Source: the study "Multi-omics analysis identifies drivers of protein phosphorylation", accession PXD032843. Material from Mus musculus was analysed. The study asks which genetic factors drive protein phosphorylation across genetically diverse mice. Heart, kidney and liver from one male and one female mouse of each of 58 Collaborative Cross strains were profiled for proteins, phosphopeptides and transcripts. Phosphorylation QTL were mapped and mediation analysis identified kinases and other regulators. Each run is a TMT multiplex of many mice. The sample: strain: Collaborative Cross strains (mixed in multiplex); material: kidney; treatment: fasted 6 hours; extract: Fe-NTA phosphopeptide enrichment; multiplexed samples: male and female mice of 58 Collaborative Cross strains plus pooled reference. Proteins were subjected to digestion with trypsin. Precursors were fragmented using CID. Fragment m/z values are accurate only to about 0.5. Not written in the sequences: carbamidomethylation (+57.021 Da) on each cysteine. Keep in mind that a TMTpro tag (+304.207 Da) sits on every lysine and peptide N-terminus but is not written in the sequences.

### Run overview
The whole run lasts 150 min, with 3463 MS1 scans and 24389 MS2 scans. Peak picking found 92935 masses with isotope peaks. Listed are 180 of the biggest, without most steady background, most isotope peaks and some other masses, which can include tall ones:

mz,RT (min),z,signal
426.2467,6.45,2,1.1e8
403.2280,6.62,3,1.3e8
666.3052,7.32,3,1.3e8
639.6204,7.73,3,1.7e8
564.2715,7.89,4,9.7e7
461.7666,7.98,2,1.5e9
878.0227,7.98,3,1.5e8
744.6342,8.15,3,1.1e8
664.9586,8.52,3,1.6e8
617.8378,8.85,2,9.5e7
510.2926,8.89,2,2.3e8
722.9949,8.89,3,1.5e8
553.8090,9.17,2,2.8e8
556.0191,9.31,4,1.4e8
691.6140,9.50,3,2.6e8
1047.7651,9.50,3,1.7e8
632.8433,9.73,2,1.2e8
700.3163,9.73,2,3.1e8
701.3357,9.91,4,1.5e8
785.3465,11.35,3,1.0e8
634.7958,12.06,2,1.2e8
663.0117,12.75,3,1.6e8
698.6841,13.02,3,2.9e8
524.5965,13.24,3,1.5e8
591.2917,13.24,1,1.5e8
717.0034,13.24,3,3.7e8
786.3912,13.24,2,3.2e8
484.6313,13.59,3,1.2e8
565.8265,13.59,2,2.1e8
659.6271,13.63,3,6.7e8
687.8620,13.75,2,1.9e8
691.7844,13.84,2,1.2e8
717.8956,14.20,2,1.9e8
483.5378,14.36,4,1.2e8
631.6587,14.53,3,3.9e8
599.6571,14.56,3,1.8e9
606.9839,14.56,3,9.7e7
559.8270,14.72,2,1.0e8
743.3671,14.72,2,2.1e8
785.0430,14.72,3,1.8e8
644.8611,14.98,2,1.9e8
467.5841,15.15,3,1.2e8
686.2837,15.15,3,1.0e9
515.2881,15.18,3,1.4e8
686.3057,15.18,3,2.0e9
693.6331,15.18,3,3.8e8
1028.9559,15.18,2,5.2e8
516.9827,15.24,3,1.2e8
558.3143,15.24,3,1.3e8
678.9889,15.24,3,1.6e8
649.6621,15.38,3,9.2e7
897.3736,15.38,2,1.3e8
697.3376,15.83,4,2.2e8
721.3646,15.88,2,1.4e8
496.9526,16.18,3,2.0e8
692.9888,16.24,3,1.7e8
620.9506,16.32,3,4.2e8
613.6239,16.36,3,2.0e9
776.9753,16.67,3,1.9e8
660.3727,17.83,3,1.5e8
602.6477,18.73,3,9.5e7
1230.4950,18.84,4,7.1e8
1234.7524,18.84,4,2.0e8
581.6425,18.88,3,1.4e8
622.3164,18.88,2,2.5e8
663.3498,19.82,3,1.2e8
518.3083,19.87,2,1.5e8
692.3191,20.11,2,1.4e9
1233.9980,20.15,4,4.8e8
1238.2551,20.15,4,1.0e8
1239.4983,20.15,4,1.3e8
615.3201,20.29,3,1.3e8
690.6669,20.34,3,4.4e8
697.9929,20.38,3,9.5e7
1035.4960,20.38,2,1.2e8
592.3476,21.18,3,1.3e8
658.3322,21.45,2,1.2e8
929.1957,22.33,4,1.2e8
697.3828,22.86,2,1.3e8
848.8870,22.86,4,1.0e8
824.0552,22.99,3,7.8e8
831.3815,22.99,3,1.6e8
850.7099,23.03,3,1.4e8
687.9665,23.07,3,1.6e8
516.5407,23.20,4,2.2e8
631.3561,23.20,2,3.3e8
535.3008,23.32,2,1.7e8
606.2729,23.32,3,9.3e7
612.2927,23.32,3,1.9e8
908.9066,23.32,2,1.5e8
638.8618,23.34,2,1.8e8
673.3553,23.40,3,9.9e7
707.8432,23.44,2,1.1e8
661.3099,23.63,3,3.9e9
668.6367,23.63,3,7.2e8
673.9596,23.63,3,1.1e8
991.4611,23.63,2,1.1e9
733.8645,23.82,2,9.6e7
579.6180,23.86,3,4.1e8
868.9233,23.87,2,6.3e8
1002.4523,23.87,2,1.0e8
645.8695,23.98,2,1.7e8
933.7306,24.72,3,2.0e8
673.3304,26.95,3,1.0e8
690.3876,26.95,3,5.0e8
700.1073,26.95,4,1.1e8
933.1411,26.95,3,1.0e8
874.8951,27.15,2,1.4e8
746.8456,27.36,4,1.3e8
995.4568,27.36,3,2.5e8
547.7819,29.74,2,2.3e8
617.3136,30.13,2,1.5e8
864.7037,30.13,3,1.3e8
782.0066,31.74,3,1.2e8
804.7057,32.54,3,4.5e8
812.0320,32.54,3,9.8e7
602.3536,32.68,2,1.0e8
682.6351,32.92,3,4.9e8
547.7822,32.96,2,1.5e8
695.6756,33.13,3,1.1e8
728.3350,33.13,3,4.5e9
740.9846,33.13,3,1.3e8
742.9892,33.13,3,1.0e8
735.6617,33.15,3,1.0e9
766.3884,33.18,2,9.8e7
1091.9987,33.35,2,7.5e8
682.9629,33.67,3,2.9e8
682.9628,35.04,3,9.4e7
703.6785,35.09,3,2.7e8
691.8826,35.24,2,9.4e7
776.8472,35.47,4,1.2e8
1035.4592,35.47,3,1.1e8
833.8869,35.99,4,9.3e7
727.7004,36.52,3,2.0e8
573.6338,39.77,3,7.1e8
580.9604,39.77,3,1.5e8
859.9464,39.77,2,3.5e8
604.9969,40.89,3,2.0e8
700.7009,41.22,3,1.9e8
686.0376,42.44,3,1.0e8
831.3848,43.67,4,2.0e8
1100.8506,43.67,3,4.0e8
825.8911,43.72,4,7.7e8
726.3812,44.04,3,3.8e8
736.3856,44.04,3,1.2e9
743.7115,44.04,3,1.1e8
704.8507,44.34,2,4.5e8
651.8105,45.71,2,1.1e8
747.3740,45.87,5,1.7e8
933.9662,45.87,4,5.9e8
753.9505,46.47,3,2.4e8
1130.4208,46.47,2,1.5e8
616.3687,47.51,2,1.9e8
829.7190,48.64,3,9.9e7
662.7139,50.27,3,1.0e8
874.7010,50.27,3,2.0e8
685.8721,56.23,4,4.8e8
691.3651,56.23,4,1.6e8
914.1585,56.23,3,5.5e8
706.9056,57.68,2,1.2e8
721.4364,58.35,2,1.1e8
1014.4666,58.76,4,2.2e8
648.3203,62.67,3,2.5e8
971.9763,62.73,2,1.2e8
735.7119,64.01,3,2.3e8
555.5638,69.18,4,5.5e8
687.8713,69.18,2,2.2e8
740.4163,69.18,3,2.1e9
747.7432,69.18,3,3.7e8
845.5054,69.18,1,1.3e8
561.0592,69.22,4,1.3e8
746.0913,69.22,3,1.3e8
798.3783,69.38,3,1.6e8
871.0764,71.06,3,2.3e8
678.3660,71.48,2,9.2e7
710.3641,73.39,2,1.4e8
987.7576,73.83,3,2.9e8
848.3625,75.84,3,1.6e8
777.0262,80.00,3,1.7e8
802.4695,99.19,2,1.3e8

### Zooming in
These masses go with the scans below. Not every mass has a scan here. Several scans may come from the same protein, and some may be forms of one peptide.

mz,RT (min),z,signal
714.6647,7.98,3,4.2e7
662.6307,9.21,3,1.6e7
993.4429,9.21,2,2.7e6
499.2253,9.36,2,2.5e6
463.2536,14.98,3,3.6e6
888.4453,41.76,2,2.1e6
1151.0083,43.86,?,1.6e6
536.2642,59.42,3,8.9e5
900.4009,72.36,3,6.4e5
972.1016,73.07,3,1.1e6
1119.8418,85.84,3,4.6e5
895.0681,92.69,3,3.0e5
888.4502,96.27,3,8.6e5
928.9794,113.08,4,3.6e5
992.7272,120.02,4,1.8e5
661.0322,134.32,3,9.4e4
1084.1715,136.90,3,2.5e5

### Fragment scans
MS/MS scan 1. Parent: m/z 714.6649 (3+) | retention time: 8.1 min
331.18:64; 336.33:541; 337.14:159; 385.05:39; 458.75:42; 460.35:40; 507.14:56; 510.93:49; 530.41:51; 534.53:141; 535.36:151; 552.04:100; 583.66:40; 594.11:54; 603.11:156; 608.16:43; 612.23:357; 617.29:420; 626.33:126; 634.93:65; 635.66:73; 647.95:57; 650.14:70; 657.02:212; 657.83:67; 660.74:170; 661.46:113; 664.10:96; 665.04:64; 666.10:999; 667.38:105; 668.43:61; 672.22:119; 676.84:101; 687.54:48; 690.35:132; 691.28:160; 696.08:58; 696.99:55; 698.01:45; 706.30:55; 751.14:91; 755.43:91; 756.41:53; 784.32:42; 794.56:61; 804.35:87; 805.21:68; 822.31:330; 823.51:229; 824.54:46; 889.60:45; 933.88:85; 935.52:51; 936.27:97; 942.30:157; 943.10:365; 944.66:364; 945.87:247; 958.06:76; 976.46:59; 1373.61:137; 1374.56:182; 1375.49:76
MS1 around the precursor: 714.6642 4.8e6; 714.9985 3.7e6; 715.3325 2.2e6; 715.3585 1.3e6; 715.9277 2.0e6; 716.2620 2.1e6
Annotated peaks:
331.18 y2
583.66 y11++
612.23 y12++
660.74 y13++
664.10 b3
822.31 b5
976.46 b7
1373.61 b12
336.33 y6-H3PO4++
1374.56 y14-NH3
755.43 y16-H3PO4++
935.52 b17-H3PO4++
535.36 b2 or y10++
751.14 b4 or y6-H2O
804.35 y16++ or b5-H2O
1375.49 y14-NH3 isotope
Peptide candidates:
* TEESAPGPGGADAAS[+79.9663]ERR [very high, 99%]

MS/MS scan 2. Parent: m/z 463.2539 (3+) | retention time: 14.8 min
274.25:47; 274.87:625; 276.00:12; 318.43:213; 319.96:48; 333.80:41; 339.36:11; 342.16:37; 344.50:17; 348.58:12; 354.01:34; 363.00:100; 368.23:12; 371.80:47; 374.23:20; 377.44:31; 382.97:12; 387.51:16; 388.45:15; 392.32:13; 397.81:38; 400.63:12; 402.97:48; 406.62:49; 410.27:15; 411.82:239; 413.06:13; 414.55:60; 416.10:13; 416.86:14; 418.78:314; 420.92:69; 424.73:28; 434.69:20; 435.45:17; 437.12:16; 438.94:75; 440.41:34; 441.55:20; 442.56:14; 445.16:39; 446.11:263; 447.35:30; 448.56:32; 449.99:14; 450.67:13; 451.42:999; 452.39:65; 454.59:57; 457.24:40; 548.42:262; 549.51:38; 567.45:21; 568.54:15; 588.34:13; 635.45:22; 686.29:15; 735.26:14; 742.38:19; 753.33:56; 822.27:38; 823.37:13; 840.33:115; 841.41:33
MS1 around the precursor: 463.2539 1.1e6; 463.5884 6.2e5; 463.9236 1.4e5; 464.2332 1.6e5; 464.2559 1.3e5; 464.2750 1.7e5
Annotated peaks:
451.42 y1
548.42 y2
274.87 y2++
635.45 y3
318.43 y3++
753.33 b4
840.33 b5
371.80 b5-H3PO4++
411.82 b5-H2O++
452.39 y1 isotope
549.51 y2 isotope
841.41 b5 isotope
Peptide candidates:
* S[+79.9663]PPSSPK [high, 95%]

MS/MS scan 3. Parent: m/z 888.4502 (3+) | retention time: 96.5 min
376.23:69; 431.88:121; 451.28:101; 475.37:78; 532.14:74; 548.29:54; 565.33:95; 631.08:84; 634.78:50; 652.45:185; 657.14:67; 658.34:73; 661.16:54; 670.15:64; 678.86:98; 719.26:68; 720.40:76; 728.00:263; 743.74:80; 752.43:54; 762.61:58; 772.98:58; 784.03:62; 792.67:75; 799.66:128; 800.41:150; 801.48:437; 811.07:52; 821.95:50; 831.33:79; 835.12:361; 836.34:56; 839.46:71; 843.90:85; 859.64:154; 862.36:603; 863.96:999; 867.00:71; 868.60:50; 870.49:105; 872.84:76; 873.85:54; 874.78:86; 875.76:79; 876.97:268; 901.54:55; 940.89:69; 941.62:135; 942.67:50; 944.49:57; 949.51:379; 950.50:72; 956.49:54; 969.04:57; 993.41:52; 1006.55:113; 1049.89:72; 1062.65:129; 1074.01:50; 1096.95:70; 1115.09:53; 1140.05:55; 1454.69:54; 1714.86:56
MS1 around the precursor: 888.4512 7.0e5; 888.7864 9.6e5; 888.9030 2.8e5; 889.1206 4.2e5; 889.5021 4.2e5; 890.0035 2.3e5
Annotated peaks:
451.28 y1
565.33 y2
652.45 y3
862.36 y5
431.88 y5++
949.51 y6
475.37 y6++
1062.65 y7
762.61 y11++
969.04 y15++
376.23 b1
634.78 b9++
1454.69 b11
728.00 b11++
801.48 b12++
1714.86 b13
1006.55 b16++
1049.89 b17++
548.29 y2-NH3
678.86 b11-H3PO4++
752.43 b12-H3PO4++
950.50 y6 isotope
Peptide candidates:
* ASS[+79.9663]PGPQMQDAFLSPLSNK [moderate, 80%]
* AS[+79.9663]SPGPQMQDAFLSPLSNK [very low, 20%]
The fragments leave the site open.

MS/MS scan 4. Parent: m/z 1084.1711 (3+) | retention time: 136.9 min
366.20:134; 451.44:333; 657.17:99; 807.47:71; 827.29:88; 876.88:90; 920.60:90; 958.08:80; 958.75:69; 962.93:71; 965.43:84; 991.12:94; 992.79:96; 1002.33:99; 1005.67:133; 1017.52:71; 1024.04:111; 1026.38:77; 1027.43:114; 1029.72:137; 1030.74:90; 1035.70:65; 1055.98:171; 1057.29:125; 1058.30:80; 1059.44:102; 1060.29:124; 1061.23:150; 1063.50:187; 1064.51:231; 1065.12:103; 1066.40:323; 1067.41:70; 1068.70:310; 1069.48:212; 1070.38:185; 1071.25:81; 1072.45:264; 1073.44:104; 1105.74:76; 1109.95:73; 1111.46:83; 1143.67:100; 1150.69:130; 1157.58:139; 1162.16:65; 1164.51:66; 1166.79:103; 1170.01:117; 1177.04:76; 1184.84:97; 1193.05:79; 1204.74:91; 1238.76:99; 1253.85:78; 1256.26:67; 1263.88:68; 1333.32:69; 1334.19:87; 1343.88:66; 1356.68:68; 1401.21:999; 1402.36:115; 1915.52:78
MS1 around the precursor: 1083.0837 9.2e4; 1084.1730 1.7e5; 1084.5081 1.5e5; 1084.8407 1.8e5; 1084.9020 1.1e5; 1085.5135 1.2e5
Annotated peaks:
451.44 y1
807.47 y4
920.60 y5
1150.69 y7
1024.04 y14++
1204.74 b8
1333.32 b9
958.08 b14++
1343.88 b20++
827.29 b13-H3PO4++
1002.33 b15-H3PO4++
1072.45 b7-NH3 or y15-H2O++
Peptide candidates:
* SS[+79.9663]SQDSLDESMEAYWTELENIK [very low, 25%]
* SSS[+79.9663]QDSLDESMEAYWTELENIK [very low, 25%]
* SSSQDS[+79.9663]LDESMEAYWTELENIK [very low, 20%]
* S[+79.9663]SSQDSLDESMEAYWTELENIK [very low, 10%]
* something unlisted [very low, 20%]
The fragments leave the site open.

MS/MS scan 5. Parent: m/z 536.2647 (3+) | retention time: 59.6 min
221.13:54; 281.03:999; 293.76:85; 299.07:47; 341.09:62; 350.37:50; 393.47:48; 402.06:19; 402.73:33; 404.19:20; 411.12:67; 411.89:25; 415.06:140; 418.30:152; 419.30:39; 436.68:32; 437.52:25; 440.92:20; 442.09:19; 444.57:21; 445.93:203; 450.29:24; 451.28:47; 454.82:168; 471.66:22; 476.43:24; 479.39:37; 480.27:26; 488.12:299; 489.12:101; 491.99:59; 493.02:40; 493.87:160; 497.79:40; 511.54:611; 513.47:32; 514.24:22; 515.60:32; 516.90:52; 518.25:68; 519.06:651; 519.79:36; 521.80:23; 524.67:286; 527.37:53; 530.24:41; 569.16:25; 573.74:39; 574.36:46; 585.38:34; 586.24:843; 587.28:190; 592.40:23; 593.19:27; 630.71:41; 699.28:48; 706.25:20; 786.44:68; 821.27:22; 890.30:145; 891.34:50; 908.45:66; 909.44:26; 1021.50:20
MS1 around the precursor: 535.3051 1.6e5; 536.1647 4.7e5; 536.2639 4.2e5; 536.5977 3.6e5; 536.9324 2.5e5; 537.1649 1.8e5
Annotated peaks:
586.24 y4
293.76 y4++
699.28 y5
350.37 y5++
786.44 y6
451.28 y7++
418.30 b1
592.40 b3
908.45 b6
454.82 b6++
1021.50 b7
511.54 b7++
488.12 y4-H3PO4
574.36 b3-H2O
445.93 b6-H2O++
419.30 b1 isotope
587.28 y4 isotope
909.44 b6 isotope
Peptide candidates:
* ISSNDSLPS[+79.9663]FR [very high, 99%]

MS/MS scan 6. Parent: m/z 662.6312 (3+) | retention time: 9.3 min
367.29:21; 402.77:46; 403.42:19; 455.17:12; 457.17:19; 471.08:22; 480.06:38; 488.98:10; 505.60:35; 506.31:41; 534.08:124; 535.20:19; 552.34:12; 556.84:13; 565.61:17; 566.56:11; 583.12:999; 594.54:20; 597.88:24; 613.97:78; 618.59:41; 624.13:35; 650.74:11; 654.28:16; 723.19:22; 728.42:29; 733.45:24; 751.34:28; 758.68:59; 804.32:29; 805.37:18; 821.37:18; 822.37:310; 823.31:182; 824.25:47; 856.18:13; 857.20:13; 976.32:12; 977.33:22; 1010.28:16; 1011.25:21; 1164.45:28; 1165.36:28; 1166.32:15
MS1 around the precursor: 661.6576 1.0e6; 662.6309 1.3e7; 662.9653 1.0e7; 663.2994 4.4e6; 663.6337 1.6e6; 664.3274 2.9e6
Relative to scan 1, this peptide measures about 156.10 Da lighter. Shared peaks include that scan's b5. Moved by the same mass, divided by the ion's charge: scan 1's y11++ to 505.60 (y10++ here), y13++ to 583.12 (y12++ here).
Annotated peaks:
471.08 y3
505.60 y10++
1164.45 y12
583.12 y12++
751.34 b4
822.37 b5
804.32 b5-H2O
534.08 y11++ or y12-H3PO4++
805.37 b5-H2O isotope
823.31 b5 isotope
Peptide candidates:
* TEESAPGPGGADAAS[+79.9663]ER [very high, 99%]

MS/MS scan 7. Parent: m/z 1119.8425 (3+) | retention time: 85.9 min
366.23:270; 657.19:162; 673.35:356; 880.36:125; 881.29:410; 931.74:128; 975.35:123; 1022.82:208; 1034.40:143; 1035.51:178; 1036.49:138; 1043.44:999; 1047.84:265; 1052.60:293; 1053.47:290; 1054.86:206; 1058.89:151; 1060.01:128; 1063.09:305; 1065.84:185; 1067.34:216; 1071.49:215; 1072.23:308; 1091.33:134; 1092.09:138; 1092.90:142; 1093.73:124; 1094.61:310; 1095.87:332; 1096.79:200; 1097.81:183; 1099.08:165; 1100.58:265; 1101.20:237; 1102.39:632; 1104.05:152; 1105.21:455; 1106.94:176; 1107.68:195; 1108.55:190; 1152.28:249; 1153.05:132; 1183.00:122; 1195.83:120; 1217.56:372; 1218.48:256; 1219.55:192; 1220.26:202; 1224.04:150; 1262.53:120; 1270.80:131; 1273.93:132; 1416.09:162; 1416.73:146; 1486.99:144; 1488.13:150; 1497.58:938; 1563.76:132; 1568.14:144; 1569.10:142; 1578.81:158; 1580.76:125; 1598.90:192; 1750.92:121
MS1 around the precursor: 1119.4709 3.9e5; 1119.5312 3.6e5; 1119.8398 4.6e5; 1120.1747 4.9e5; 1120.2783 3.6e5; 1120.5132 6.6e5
Annotated peaks:
1217.56 y11
880.36 y16++
1022.82 y19++
1035.51 b8
1497.58 b12
1598.90 b13
1580.76 b13-H2O
1036.49 b8 isotope
1218.48 y11 isotope
Peptide candidates:
* AIGSGESET[+79.9663]PPSTPTSQEPSSSGGFEFFR [moderate, 65%]
* AIGSGES[+79.9663]ETPPSTPTSQEPSSSGGFEFFR [very low, 10%]
* AIGS[+79.9663]GESETPPSTPTSQEPSSSGGFEFFR [very low, 10%]
* something unlisted [very low, 15%]
The fragments leave the site open.

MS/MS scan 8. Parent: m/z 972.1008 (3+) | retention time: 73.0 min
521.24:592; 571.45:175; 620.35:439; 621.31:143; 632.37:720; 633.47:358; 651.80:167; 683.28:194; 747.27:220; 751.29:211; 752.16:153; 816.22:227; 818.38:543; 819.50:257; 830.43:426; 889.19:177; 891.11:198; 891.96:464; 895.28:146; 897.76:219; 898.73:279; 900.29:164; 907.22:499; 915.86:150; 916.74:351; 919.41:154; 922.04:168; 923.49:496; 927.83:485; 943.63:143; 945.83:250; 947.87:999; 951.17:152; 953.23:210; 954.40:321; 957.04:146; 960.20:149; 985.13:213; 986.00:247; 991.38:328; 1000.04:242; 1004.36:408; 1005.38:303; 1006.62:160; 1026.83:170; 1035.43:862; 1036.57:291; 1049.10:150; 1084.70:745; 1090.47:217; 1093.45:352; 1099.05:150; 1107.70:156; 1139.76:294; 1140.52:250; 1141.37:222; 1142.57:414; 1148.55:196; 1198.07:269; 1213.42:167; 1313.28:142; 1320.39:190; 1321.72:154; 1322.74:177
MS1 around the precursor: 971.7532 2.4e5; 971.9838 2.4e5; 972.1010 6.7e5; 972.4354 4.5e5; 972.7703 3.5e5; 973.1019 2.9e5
Annotated peaks:
632.37 y5
747.27 y6
818.38 y7
1004.36 y8
571.45 y9++
751.29 y12++
915.86 y15++
521.24 b2
620.35 b3
830.43 b5
1049.10 b15++
1084.70 b16++
1035.43 b16-H3PO4++
1093.45 b17-H3PO4++
1321.72 b21-H3PO4++
621.31 b3 isotope
633.47 y5 isotope
819.50 y7 isotope
1005.38 y8 isotope
Peptide candidates:
* TDVPLSS[+79.9663]AEEAECHWADTELNR [moderate, 65%]
* TDVPLS[+79.9663]SAEEAECHWADTELNR [very low, 35%]
The fragments leave the site open.

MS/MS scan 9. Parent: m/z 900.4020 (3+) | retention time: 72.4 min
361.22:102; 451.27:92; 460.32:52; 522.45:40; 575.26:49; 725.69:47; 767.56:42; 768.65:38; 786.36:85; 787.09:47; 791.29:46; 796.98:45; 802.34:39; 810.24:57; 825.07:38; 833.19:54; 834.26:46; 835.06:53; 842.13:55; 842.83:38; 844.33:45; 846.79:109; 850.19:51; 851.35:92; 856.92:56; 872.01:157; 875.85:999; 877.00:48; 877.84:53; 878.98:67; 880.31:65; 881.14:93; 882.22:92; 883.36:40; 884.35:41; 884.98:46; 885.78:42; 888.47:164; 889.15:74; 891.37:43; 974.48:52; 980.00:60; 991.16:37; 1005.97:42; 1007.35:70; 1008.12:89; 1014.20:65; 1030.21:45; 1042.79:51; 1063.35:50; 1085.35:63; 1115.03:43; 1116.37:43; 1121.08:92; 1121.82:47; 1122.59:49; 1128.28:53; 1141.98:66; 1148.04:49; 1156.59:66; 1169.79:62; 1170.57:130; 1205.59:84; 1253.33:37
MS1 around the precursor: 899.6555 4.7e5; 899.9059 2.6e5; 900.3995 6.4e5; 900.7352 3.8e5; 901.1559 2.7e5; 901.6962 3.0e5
Annotated peaks:
361.22 y3
460.32 y4
575.26 y5
846.79 y15++
1122.59 b8
1205.59 b20++
1156.59 b20-H3PO4++
786.36 b12++ or y7-NH3
Peptide candidates:
* SQSSSLLDMGNM[+15.9949]SAS[+79.9663]DLDVADR [moderate, 65%]
* SQSSSLLDMGNM[+15.9949]S[+79.9663]ASDLDVADR [very low, 10%]
* SQSSSLLDM[+15.9949]GNMS[+79.9663]ASDLDVADR [very low, 10%]
The fragments leave the site open.

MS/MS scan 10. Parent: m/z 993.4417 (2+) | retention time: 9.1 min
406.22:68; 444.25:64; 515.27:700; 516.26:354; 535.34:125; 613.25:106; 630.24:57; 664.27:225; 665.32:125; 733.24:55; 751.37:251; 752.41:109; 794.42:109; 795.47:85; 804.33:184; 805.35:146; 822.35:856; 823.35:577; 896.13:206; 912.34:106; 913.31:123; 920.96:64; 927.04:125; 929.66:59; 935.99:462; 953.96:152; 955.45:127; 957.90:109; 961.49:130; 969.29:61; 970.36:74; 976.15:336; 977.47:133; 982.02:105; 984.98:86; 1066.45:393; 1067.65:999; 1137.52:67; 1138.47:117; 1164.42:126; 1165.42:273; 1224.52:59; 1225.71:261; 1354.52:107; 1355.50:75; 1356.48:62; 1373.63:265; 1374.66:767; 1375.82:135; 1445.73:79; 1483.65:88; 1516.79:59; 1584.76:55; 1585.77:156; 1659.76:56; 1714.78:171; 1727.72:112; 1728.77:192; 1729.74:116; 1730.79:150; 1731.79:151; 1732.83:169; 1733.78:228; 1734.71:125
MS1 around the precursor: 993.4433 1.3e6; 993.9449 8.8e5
Same neutral mass as scan 6, at another charge and at about the same time. The peaks in common include scan 6's b4, b5 and y12.
Annotated peaks:
613.25 y5
913.31 y9
1164.42 y12
406.22 b1
535.34 b2
664.27 b3
751.37 b4
822.35 b5
1373.63 b12
444.25 y4-H3PO4
515.27 y5-H3PO4
630.24 y6-H3PO4
912.34 y10-H3PO4
969.29 y11-H3PO4
1066.45 y12-H3PO4
1137.52 y13-H3PO4
1224.52 y14-H3PO4
733.24 b4-H2O
804.33 b5-H2O
1584.76 b15-H3PO4
794.42 a5
665.32 b3 isotope
752.41 b4 isotope
823.35 b5 isotope
Peptide candidates:
* TEESAPGPGGADAAS[+79.9663]ER [very high, 99%]

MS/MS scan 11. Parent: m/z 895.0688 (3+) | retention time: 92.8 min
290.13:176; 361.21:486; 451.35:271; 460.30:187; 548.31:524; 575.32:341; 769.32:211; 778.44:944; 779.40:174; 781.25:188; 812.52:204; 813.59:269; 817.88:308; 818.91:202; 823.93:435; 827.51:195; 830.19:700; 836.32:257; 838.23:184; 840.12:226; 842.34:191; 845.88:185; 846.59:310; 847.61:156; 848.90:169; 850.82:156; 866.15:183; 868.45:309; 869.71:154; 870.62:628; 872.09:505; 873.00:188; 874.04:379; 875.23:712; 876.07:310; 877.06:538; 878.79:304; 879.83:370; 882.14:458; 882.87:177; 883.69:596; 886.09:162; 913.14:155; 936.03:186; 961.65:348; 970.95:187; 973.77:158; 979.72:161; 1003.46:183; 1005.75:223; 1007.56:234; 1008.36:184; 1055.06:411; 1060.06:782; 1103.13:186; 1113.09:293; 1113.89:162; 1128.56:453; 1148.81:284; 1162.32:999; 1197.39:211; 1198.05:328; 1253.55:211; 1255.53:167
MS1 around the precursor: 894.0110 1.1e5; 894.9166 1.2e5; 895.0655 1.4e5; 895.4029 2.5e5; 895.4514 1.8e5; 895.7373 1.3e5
Annotated peaks:
290.13 y2
361.21 y3
460.30 y4
575.32 y5
1128.56 y10
1007.56 b7
1253.55 b9
778.44 b12++
1055.06 b17++
1162.32 b19++
1255.53 b21++
846.59 y16-H3PO4++
1148.81 b20-H3PO4++
781.25 y14++ or b5
1008.36 b7 isotope
Peptide candidates:
* SQSSSLLDMGNMSAS[+79.9663]DLDVADR [low, 55%]
* SQSSSLLDMGNMS[+79.9663]ASDLDVADR [very low, 35%]
The fragments leave the site open.

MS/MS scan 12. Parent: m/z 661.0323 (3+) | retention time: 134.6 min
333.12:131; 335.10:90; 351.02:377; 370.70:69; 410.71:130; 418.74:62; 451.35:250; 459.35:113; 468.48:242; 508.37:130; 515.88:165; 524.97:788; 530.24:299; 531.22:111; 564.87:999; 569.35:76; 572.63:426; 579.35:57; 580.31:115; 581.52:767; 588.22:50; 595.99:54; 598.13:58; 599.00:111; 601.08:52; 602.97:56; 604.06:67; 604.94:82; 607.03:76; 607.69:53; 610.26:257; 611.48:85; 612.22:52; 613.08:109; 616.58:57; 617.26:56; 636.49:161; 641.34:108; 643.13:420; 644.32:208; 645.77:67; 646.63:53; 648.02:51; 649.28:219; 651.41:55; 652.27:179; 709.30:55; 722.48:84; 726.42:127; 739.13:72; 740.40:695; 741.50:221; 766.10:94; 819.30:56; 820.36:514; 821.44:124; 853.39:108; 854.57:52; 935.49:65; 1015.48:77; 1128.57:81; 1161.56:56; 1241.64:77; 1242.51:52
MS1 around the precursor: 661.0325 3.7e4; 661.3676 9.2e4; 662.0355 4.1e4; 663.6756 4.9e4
Annotated peaks:
530.24 y5
643.13 y6
740.40 y7
370.70 y7++
853.39 y8
581.52 y11++
819.30 b4
1015.48 b6
508.37 b6++
1128.57 b7
564.87 b7++
1241.64 b8
515.88 b7-H3PO4++
572.63 b8-H3PO4++
766.10 b11-H2O++
726.42 b10++ or b11-H3PO4++
531.22 y5 isotope
741.50 y7 isotope
854.57 y8 isotope
1242.51 b8 isotope
Peptide candidates:
* S[+79.9663]VTFPVLLPIPGSNR [low, 50%]
* SVT[+79.9663]FPVLLPIPGSNR [low, 40%]
The fragments leave the site open.

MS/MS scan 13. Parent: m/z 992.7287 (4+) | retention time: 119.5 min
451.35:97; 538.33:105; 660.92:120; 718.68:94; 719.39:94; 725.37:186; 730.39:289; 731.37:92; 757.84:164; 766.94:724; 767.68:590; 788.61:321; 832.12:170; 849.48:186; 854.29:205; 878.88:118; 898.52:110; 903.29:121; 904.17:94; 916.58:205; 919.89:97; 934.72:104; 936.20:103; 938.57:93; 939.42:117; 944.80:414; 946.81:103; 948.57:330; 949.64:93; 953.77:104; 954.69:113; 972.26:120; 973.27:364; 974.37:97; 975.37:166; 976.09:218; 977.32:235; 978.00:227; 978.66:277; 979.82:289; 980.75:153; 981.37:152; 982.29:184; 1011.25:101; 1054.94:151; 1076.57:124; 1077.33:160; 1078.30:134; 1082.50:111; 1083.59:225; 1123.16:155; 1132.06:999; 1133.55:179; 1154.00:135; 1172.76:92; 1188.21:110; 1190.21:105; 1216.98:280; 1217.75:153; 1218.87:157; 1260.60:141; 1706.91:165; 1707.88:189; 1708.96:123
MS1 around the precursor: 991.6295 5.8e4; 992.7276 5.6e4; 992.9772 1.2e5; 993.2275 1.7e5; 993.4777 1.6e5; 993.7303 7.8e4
Annotated peaks:
916.58 y8
1083.59 y9
766.94 y14++
944.80 y18++
1188.21 y22++
849.48 b5
948.57 b6
1706.91 b13
1154.00 b19++
1218.87 b20++
898.52 y8-H2O
832.12 y16-H3PO4++
949.64 b6 isotope
1707.88 b13 isotope
Peptide candidates:
* QVMSVVQDEESGLPFEAGVEPPSPAS[+79.9663]PDSVTELR [low, 60%]
* QVMSVVQDEESGLPFEAGVEPPSPASPDS[+79.9663]VTELR [very low, 15%]
* QVMSVVQDEESGLPFEAGVEPPSPASPDSVT[+79.9663]ELR [very low, 10%]
* something unlisted [very low, 15%]
The fragments leave the site open.

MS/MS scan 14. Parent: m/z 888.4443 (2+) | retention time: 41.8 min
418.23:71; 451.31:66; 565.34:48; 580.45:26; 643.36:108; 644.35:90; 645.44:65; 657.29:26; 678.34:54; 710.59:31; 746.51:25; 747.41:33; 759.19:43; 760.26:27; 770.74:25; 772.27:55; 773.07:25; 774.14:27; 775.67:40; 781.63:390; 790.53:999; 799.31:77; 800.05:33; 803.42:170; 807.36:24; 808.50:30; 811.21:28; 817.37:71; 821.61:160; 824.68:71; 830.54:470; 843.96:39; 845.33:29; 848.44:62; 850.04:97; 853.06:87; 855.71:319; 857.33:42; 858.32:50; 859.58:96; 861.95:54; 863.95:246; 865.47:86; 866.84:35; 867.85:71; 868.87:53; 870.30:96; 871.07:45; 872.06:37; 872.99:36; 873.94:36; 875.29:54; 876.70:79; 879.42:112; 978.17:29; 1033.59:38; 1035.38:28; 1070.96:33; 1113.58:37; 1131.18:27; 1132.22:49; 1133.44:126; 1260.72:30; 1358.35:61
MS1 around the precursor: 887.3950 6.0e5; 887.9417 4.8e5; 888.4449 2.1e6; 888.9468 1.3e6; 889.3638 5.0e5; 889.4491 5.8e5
Annotated peaks:
451.31 y1
565.34 y2
678.34 y3
845.33 y4
1033.59 y6
418.23 b1
747.41 y4-H3PO4
1260.72 y9-H3PO4
746.51 b5-H3PO4
1113.58 b8-H3PO4
879.42 p-H2O++
Peptide candidates:
* LTGS[+79.9663]TSS[+79.9663]LNK [moderate, 65%]
* LT[+79.9663]GSTSS[+79.9663]LNK [very low, 15%]
* LTGS[+79.9663]TS[+79.9663]SLNK [very low, 5%]
* something unlisted [very low, 15%]
The fragments leave the site open.

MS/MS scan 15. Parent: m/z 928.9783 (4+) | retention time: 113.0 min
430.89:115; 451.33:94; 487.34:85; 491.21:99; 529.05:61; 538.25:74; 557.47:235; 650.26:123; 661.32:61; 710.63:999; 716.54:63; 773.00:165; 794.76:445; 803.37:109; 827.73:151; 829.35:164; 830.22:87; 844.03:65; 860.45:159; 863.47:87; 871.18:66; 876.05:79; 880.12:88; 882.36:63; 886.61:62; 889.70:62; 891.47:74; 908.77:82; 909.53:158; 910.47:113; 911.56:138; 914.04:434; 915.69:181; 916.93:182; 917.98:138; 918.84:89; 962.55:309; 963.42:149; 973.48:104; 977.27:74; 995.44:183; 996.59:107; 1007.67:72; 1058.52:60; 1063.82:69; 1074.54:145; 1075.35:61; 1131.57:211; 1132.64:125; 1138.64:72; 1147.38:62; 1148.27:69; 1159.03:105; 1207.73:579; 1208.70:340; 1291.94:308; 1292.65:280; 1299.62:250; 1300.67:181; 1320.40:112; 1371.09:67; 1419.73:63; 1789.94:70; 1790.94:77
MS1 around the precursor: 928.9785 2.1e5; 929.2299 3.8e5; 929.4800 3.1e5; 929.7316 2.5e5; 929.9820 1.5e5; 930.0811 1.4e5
Annotated peaks:
1058.52 y9
1419.73 y12
710.63 y12++
794.76 y14++
914.04 y17++
962.55 y18++
1159.03 y22++
1207.73 y23++
1291.94 y25++
1320.40 y26++
1371.09 y27++
803.37 b4
860.45 b5
430.89 b5++
973.48 b6
487.34 b6++
1074.54 b7
1131.57 b8
1299.62 b10
1789.94 b15
1063.82 b19++
661.32 y12-H3PO4++
1138.64 b21-H2O++
1075.35 b7 isotope
1132.64 b8 isotope
1300.67 b10 isotope
1790.94 b15 isotope
Peptide candidates:
* NQQQGLTGPAPPPAQPPAAPAPPS[+79.9663]PPFGFQLPR [high, 90%]

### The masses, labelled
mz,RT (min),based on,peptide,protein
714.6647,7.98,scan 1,TEESAPGPGGADAAS[+79.9663]ERR,Slc47a1
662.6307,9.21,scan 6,TEESAPGPGGADAAS[+79.9663]ER,Slc47a1
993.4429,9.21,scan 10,TEESAPGPGGADAAS[+79.9663]ER,Slc47a1
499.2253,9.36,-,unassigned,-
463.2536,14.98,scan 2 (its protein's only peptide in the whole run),S[+79.9663]PPSSPK,Pcyt1b (or a close relative) (rests on one peptide)
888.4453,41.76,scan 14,LTGS[+79.9663]TSS[+79.9663]LNK (site uncertain),Exoc1
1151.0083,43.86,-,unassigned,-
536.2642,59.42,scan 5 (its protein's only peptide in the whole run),ISSNDSLPS[+79.9663]FR,Arhgap18 (rests on one peptide)
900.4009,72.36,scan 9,SQSSSLLDMGNM[+15.9949]SAS[+79.9663]DLDVADR (site uncertain),Exoc1
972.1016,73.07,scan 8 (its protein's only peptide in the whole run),TDVPLSS[+79.9663]AEEAECHWADTELNR (site uncertain),Pomgnt1 (rests on one peptide)
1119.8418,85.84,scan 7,AIGSGESET[+79.9663]PPSTPTSQEPSSSGGFEFFR (site uncertain),Ric1
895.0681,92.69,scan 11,SQSSSLLDMGNMSAS[+79.9663]DLDVADR (site uncertain),Exoc1
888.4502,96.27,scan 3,ASS[+79.9663]PGPQMQDAFLSPLSNK (site uncertain),Ric1
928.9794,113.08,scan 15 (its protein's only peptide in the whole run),NQQQGLTGPAPPPAQPPAAPAPPS[+79.9663]PPFGFQLPR,Zfp36l2 (rests on one peptide)
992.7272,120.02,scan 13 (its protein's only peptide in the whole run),QVMSVVQDEESGLPFEAGVEPPSPAS[+79.9663]PDSVTELR (site uncertain),Niban2 (rests on one peptide)
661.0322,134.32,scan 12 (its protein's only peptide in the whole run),S[+79.9663]VTFPVLLPIPGSNR (site uncertain),Trak2 (rests on one peptide)
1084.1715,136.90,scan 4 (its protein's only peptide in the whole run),SS[+79.9663]SQDSLDESMEAYWTELENIK (only a guess),"Arhgap18, if the peptide is right (rests on one peptide)"

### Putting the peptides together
- Scans 1, 6 and 10: 2 peptides of Multidrug and toxin extrusion protein 1 (Slc47a1, Q8K0H1). These scans cover residues 4-21 of its 567 residues.
- Scans 3 and 7: 2 peptides of Guanine nucleotide exchange factor subunit RIC1 (Ric1, Q69ZJ7). These scans cover residues 983-1011 and 1186-1204 of its 1422 residues.
- Scans 9, 11 and 14: 2 peptides of Exocyst complex component 1 (Exoc1, Q5PPR2). These scans cover residues 452-461 and 472-493 of its 879 residues.